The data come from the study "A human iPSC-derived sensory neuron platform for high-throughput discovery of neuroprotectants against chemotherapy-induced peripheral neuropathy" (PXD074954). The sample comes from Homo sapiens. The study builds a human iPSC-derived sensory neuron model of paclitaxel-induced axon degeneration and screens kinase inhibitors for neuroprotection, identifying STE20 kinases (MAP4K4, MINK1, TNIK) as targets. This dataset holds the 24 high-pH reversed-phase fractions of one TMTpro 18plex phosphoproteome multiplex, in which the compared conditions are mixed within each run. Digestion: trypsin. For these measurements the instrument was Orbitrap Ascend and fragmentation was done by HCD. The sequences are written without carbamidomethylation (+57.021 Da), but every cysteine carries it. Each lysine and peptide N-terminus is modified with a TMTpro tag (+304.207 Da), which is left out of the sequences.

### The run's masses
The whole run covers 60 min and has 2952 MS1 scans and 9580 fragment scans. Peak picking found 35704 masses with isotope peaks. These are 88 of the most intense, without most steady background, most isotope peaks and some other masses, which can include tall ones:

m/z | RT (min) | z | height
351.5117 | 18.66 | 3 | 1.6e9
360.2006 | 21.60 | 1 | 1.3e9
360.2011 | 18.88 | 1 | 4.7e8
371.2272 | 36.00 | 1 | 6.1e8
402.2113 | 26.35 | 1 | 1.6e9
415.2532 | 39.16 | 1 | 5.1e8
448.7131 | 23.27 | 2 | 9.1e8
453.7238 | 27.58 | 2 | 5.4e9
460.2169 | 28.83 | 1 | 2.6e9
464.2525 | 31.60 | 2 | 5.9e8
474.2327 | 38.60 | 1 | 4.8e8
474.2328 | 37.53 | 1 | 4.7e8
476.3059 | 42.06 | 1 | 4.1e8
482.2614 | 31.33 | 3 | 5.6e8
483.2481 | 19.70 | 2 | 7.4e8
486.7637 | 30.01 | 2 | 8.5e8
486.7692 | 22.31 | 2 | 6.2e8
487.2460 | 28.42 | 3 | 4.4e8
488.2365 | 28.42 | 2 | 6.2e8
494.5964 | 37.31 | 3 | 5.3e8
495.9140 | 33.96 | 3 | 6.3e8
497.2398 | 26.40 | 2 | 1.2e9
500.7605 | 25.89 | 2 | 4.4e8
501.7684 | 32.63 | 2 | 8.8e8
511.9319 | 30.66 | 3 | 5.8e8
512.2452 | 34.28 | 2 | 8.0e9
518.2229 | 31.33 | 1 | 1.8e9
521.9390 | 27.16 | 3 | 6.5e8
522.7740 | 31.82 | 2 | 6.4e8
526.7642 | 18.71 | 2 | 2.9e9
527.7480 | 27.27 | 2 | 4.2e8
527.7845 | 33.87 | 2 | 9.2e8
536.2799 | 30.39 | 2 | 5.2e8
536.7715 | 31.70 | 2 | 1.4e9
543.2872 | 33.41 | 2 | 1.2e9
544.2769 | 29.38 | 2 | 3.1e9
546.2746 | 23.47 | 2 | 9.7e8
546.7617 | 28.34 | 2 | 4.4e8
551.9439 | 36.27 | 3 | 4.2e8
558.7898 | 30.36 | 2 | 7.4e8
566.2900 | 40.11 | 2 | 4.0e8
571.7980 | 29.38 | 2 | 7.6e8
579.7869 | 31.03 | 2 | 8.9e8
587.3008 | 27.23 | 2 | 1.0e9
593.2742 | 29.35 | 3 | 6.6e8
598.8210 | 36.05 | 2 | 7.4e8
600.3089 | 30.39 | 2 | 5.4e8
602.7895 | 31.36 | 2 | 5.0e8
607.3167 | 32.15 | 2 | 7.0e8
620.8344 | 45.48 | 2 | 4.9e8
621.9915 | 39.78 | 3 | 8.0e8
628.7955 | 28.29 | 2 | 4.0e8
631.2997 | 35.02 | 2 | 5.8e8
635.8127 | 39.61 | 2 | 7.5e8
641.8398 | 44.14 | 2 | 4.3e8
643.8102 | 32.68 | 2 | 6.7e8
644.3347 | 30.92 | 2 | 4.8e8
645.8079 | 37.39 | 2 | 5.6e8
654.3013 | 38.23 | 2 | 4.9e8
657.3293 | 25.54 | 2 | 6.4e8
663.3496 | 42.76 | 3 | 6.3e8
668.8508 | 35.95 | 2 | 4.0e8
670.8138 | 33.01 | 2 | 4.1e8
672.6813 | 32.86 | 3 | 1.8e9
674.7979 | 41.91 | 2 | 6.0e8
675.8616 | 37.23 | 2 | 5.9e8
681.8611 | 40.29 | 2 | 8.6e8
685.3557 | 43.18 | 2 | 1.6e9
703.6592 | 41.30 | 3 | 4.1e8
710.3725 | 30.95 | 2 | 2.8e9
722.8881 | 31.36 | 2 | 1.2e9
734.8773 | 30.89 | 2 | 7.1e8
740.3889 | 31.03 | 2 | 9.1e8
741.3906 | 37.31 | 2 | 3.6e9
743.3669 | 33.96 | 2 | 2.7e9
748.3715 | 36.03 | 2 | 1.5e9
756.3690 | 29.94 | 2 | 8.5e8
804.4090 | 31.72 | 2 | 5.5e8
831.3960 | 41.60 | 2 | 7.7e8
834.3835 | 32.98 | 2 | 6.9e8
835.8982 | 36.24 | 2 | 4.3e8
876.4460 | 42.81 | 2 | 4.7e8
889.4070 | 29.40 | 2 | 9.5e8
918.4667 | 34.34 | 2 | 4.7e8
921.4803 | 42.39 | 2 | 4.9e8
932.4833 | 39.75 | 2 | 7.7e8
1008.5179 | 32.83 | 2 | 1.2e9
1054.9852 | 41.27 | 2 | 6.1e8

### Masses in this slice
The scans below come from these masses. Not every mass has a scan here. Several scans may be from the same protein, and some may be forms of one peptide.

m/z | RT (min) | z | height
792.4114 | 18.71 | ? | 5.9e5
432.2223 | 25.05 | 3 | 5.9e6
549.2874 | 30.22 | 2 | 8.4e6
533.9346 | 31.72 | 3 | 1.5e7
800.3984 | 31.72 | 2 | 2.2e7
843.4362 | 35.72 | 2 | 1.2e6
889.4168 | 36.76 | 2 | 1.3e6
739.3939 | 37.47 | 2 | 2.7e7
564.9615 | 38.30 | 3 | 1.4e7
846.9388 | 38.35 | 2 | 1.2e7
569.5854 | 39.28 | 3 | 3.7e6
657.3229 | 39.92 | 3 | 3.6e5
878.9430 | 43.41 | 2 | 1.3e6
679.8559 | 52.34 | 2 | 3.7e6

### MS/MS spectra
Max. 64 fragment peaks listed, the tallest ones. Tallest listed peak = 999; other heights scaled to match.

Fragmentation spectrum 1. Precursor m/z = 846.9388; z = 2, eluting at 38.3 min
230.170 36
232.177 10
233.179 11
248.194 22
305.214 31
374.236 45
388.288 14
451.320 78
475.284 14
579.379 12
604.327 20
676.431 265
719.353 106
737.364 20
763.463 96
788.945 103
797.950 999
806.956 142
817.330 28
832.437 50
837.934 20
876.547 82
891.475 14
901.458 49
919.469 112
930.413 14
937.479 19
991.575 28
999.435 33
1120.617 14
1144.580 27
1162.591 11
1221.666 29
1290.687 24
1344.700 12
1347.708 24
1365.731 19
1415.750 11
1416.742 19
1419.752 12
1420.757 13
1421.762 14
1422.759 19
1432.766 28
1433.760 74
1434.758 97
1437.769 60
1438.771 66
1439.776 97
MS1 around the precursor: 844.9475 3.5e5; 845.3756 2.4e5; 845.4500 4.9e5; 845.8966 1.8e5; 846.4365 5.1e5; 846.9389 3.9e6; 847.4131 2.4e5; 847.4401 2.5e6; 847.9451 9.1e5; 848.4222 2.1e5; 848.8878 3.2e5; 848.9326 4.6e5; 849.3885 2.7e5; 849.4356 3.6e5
Best match: S[+79.9663]TEDLSPQK, near certain, 99%
Fragment assignments: 305.21: whole tag, 451.32: y1, 475.28: b2-H3PO4, 579.38: y2, 604.33: b3-H3PO4, 676.43: y3, 719.35: b4-H3PO4, 763.46: y4, 797.95: precursor-H3PO4^2, 817.33: b4, 832.44: b5-H3PO4, 837.93: precursor-H2O^2, 876.55: y5, 919.47: b6-H3PO4, 930.41: b5, 991.58: y6, 999.44: b6-H2O, 1120.62: y7, 1144.58: b8-H3PO4, 1221.67: y8

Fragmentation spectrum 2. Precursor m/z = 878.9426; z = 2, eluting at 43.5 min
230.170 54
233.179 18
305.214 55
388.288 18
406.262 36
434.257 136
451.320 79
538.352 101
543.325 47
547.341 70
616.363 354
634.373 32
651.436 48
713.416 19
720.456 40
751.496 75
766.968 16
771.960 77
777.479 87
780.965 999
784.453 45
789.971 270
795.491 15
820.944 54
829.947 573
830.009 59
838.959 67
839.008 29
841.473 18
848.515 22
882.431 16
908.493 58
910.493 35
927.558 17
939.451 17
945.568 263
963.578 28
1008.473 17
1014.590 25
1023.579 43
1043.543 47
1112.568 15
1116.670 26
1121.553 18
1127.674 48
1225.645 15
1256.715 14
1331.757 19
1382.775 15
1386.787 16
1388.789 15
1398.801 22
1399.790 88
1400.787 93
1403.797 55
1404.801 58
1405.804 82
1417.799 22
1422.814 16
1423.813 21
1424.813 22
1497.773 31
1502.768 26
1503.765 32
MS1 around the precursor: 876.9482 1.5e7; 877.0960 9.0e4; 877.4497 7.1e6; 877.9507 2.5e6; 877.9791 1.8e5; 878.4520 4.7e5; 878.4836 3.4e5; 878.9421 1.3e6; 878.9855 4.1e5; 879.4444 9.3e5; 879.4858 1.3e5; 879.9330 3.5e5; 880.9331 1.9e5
Best match: ELS[+79.9663]PAGS[+79.9663]ISK, near certain, 99%
Fragment assignments: 305.21: whole tag, 406.26: a1, 434.26: b1, 451.32: y1, 538.35: y2, 547.34: b2, 616.36: b3-H3PO4, 651.44: y3, 713.42: b4-H3PO4, 720.46: y4-H3PO4, 777.48: y5-H3PO4, 784.45: b5-H3PO4, 829.95: precursor-H3PO4^2, 841.47: b6-H3PO4, 848.52: y6-H3PO4, 882.43: b5, 939.45: b6, 945.57: y7-H3PO4, 1008.47: b7-H3PO4, 1043.54: y7, 1112.57: y8-H3PO4, 1121.55: b8-H3PO4, 1225.65: y9-H3PO4

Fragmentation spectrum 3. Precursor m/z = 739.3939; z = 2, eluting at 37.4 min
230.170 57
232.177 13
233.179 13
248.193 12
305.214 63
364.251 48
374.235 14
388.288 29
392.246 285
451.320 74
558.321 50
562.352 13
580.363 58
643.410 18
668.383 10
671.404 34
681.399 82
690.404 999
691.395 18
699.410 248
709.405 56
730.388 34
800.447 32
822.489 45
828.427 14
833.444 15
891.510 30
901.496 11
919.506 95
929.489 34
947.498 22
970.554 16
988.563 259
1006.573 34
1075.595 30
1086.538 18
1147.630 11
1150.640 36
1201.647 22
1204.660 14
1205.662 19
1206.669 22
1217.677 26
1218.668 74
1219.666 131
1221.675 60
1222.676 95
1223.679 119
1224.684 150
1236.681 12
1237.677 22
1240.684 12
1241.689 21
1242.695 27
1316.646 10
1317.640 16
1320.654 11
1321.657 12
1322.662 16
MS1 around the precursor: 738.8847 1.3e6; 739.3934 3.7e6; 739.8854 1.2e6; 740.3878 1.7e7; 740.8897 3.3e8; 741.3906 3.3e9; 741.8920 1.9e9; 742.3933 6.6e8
Best match: SPS[+79.9663]IEEK, near certain, 98%
Fragment assignments: 305.21: whole tag, 364.25: a1, 392.25: b1, 451.32: y1, 558.32: b3-H3PO4, 562.35: y2-H2O, 580.36: y2, 671.40: b4-H3PO4, 690.40: precursor-H3PO4^2, 691.40: y3-H2O, 709.41: y3, 730.39: precursor-H2O^2, 800.45: b5-H3PO4, 822.49: y4, 891.51: y5-H3PO4, 929.49: b6-H3PO4, 988.56: y6-H3PO4, 1086.54: y6

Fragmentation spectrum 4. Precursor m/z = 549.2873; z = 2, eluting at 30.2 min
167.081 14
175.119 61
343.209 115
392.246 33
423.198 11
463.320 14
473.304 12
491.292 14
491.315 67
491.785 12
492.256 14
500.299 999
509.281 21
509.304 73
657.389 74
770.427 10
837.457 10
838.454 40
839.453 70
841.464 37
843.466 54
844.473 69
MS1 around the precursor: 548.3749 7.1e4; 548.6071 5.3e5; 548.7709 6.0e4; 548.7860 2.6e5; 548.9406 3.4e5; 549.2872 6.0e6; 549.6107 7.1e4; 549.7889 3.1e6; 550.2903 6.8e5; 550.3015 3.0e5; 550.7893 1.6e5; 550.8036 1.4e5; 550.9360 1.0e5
Best match: SVPS[+79.9663]PAR, very likely, 95%
Fragment assignments: 175.12: y1, 343.21: y3, 392.25: b1, 463.32: a2, 473.30: b2-H2O, 491.32: b2, 500.30: precursor-H3PO4^2, 509.28: y5-H3PO4, 657.39: b4-H3PO4

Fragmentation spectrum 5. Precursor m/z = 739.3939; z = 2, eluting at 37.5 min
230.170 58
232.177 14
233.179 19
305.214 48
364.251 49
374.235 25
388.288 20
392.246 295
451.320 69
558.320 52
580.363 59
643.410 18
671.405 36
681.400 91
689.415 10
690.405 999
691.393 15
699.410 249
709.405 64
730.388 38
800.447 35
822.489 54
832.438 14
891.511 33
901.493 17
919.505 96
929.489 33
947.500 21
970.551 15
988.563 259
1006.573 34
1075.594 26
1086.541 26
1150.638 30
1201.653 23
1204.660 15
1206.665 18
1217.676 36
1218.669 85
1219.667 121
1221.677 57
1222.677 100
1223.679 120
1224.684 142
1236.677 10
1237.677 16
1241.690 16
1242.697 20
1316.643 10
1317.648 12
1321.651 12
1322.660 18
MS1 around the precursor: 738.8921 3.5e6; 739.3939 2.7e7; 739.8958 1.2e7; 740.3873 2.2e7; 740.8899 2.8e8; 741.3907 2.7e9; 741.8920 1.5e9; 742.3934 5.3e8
The same precursor as scan 3 and at about the same time. The peaks in common include that scan's b1, y1, y2, y3, y4 and y6.
Best match: SPS[+79.9663]IEEK, near certain, 98%
Fragment assignments: 305.21: whole tag, 364.25: a1, 392.25: b1, 451.32: y1, 558.32: b3-H3PO4, 580.36: y2, 671.41: b4-H3PO4, 690.41: precursor-H3PO4^2, 691.39: y3-H2O, 709.41: y3, 730.39: precursor-H2O^2, 800.45: b5-H3PO4, 822.49: y4, 891.51: y5-H3PO4, 929.49: b6-H3PO4, 988.56: y6-H3PO4, 1086.54: y6

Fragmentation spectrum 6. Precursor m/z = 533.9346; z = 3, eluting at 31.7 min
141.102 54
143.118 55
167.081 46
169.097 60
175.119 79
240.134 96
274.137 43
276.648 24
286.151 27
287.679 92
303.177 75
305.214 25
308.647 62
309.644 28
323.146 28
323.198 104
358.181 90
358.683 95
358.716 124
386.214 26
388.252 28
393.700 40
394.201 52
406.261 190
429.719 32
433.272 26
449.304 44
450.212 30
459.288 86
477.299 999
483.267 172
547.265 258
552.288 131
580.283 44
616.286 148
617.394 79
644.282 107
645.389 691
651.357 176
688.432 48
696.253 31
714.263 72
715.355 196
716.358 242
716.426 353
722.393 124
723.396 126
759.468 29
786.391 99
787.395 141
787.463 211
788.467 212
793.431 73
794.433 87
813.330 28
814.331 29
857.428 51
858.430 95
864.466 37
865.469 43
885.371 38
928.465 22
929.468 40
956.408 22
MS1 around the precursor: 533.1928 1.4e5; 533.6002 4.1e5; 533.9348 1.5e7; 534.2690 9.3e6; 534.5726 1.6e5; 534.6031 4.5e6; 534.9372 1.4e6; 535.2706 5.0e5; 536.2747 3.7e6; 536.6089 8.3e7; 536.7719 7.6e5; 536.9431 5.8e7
Best match: TAPAAAVS[+79.9663]PM[+15.9949]QR, near certain, 99%
Fragment assignments: 141.10: internal AP-CO, 169.10: internal AP, 175.12: y1, 240.13: internal APA, 274.14: y4^2, 286.15: y2-NH3, 303.18: y2, 305.21: whole tag, 308.65: y5-H3PO4^2, 358.18: y6-H3PO4^2, 386.21: y3-CH4SO, 393.70: y7-H3PO4^2, 406.26: b1, 449.30: a2, 450.21: y3, 459.29: b2-H2O, 477.30: b2, 483.27: y4-CH4SO, 547.27: y4, 616.29: y5-H3PO4, 617.39: a4, 645.39: b4, 688.43: a5, 696.25: y5-H2O, 714.26: y5, 715.36: y6-H3PO4, 716.43: b5, 759.47: a6, 786.39: y7-H3PO4, 787.46: b6, 788.47: b6 isotope, 813.33: y6, 814.33: y6 isotope, 857.43: y8-H3PO4, 928.47: y9-H3PO4

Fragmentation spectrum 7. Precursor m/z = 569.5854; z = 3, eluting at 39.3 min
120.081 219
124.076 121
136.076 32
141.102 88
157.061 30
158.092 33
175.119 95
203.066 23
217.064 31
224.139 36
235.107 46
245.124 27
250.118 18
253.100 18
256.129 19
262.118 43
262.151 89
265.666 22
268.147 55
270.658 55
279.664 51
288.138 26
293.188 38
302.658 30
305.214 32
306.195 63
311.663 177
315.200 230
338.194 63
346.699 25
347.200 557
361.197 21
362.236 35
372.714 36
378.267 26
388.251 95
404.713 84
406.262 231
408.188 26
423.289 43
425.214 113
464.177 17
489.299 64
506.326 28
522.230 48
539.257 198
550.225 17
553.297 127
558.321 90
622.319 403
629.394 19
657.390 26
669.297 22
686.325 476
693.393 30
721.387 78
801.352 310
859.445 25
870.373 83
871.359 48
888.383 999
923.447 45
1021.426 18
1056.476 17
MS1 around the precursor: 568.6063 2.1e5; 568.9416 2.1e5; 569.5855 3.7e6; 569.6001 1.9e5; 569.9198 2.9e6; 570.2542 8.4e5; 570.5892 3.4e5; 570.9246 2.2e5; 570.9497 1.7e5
Best match: TM[+15.9949]S[+79.9663]VSDFNYSR, near certain, 98%
Fragment assignments: 120.08: immonium F, 136.08: immonium Y, 158.09: y1-NH3, 175.12: y1, 203.07: internal SD, 245.12: y2-NH3, 262.12: internal FN, 262.15: y2, 305.21: whole tag, 378.27: a1, 406.26: b1, 408.19: y3-NH3, 425.21: y3, 464.18: internal SDFN, 489.30: b2-CH4SO, 522.23: y4-NH3, 539.26: y4, 553.30: b2, 622.32: b3-H3PO4, 669.30: y5-NH3, 686.33: y5, 721.39: b4-H3PO4, 801.35: y6, 870.37: y7-H2O, 871.36: y7-NH3, 888.38: y7, 923.45: b6-H3PO4, 1021.43: b6, 1056.48: y9-H3PO4

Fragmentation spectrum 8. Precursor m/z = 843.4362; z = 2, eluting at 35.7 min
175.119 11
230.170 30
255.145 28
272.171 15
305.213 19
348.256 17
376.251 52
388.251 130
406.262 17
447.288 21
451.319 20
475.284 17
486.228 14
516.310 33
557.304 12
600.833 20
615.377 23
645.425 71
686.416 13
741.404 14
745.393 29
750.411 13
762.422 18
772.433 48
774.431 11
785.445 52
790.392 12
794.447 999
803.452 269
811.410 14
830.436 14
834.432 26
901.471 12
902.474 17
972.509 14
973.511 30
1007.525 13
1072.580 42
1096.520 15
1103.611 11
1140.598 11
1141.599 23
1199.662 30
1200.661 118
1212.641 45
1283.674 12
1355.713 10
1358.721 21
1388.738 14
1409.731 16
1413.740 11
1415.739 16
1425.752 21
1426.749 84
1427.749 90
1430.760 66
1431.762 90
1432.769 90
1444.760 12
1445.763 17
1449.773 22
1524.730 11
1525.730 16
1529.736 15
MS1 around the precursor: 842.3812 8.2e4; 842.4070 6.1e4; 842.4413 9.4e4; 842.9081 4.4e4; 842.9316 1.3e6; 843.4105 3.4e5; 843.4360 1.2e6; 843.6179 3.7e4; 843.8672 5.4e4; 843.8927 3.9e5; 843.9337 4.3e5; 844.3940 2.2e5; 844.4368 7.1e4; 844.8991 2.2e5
Best match: AAS[+79.9663]VAAATTSPTPR as its M+1 isotope, very likely, 90%
Fragment assignments: 175.12: y1, 255.15: y2-NH3, 272.17: y2, 305.21: whole tag, 348.26: a1, 376.25: b1, 447.29: b2, 516.31: b3-H3PO4, 557.30: y5, 615.38: b4-H3PO4, 686.42: b5-H3PO4, 830.44: y8, 901.47: y9, 902.47: y9 isotope, 972.51: y10, 973.51: y10 isotope, 1140.60: y12-H3PO4, 1141.60: y12-H3PO4 isotope

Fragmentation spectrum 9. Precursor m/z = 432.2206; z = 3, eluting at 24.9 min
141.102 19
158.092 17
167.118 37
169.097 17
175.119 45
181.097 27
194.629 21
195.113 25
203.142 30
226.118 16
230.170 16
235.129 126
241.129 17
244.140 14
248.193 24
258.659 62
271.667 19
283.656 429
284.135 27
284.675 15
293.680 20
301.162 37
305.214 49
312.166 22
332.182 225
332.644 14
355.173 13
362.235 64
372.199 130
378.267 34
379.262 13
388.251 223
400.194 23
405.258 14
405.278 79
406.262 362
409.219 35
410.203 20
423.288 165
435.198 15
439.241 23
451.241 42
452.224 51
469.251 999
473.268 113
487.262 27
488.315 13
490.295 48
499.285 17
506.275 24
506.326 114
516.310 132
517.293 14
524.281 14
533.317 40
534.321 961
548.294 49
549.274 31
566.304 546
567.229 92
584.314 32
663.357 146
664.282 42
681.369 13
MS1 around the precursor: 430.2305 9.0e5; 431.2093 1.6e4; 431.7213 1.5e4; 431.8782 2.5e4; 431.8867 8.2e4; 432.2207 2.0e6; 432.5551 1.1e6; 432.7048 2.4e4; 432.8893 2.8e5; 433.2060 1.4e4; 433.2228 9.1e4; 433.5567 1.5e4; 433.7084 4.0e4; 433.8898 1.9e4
Best match: TQPPPAGS[+79.9663]R, near certain, 99%
Fragment assignments: 141.10: internal PA-CO, 158.09: y1-NH3, 167.12: internal PP-CO, 169.10: internal PA, 175.12: y1, 195.11: internal PP, 226.12: internal QP, 235.13: y5-H3PO4^2, 244.14: y2-H3PO4, 283.66: y6-H3PO4^2, 301.16: y3-H3PO4, 305.21: whole tag, 332.18: y7-H3PO4^2, 332.64: y6^2, 372.20: y4-H3PO4, 378.27: a1, 406.26: b1, 469.25: y5-H3PO4, 506.33: a2, 516.31: b2-H2O, 517.29: b2-NH3, 534.32: b2, 566.30: y6-H3PO4, 567.23: y5, 663.36: y7-H3PO4, 664.28: y6

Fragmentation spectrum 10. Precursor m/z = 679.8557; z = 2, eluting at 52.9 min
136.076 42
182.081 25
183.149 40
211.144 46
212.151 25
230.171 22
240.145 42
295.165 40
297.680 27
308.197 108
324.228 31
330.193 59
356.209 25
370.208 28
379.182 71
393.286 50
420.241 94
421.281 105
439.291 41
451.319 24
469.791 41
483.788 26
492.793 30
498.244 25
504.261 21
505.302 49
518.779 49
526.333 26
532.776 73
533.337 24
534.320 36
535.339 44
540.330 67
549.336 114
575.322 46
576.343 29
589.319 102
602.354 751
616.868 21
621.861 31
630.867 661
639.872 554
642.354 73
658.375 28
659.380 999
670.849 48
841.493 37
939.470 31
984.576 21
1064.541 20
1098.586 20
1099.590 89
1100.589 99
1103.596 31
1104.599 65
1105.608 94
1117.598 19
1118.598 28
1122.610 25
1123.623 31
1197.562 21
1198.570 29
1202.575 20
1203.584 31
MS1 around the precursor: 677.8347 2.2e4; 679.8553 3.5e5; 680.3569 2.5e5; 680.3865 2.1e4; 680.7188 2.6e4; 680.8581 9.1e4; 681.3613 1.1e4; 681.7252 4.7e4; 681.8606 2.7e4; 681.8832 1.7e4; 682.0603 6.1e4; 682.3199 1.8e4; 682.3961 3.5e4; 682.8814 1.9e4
Best match: DRT[+79.9663]PPLLY, near certain, 98%
Fragment assignments: 136.08: immonium Y, 182.08: y1, 183.15: internal PL-CO, 211.14: internal PL, 295.17: y2, 308.20: internal PPL, 324.23: internal PLL, 420.24: b1, 421.28: internal PPLL, 483.79: b6-H3PO4^2, 505.30: y4, 532.78: b6^2, 540.33: b7-H3PO4^2, 576.34: b2, 589.32: b7^2, 602.35: y5, 630.87: precursor-H3PO4^2, 659.38: b3-H3PO4, 670.85: precursor-H2O^2, 841.49: y7-H3PO4, 939.47: y7, 1064.54: b6

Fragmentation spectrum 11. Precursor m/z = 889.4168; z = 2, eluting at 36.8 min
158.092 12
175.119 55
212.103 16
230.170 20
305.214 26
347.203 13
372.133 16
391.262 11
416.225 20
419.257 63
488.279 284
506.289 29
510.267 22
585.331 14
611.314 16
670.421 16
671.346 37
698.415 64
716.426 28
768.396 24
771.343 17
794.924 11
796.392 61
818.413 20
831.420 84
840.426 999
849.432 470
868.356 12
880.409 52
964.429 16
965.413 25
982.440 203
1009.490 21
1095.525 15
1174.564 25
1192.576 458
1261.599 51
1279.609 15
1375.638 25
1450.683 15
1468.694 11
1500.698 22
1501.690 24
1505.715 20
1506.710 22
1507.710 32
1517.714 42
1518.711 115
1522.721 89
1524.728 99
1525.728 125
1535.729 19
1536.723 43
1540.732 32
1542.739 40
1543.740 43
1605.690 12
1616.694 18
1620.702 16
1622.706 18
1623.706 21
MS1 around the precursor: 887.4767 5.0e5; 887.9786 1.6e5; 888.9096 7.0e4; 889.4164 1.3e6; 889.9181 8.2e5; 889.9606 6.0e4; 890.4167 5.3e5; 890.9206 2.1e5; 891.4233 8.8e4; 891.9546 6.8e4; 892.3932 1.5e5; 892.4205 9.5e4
Best match: NS[+79.9663]PLPNCTYATR, near certain, 99%
Fragment assignments: 158.09: y1-NH3, 175.12: y1, 212.10: internal PN, 305.21: whole tag, 347.20: y3, 372.13: internal PNC, 391.26: a1, 419.26: b1, 488.28: b2-H3PO4, 510.27: y4, 585.33: b3-H3PO4, 611.31: y5, 698.42: b4-H3PO4, 768.40: a4, 771.34: y6, 796.39: b4, 840.43: precursor-H3PO4^2, 868.36: y7-NH3, 880.41: precursor-H2O^2, 964.43: y8-H2O, 965.41: y8-NH3, 982.44: y8, 1095.53: y9, 1174.56: y10-H2O, 1192.58: y10, 1261.60: y11-H3PO4

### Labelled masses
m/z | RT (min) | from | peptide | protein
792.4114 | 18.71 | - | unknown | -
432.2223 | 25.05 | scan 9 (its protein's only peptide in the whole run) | TQPPPAGS[+79.9663]R | CCDC177 (rests on one peptide)
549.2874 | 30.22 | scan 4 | SVPS[+79.9663]PAR | GAS2L1
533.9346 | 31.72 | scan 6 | TAPAAAVS[+79.9663]PM[+15.9949]QR | SPECC1
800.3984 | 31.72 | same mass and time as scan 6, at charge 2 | TAPAAAVS[+79.9663]PM[+15.9949]QR | SPECC1
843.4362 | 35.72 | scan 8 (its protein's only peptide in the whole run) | AAS[+79.9663]VAAATTSPTPR as its M+1 isotope | ZNF652 (rests on one peptide)
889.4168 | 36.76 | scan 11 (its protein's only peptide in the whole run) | NS[+79.9663]PLPNCTYATR | TJAP1 (rests on one peptide)
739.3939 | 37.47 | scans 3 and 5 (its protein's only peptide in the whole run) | SPS[+79.9663]IEEK | SALL1 (rests on one peptide)
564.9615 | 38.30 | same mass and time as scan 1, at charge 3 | S[+79.9663]TEDLSPQK | ERBIN
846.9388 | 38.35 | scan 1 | S[+79.9663]TEDLSPQK | ERBIN
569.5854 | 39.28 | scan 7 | TM[+15.9949]S[+79.9663]VSDFNYSR | ERBIN
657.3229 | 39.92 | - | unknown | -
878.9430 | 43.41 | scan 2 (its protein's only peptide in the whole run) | ELS[+79.9663]PAGS[+79.9663]ISK | PARN (rests on one peptide)
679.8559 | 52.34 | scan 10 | DRT[+79.9663]PPLLY | RBM15

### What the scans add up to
- Scans 1 and 7: 2 peptides of Erbin (ERBIN, Q96RT1). These scans cover residues 852-860 and 1156-1166 of its 1412 residues.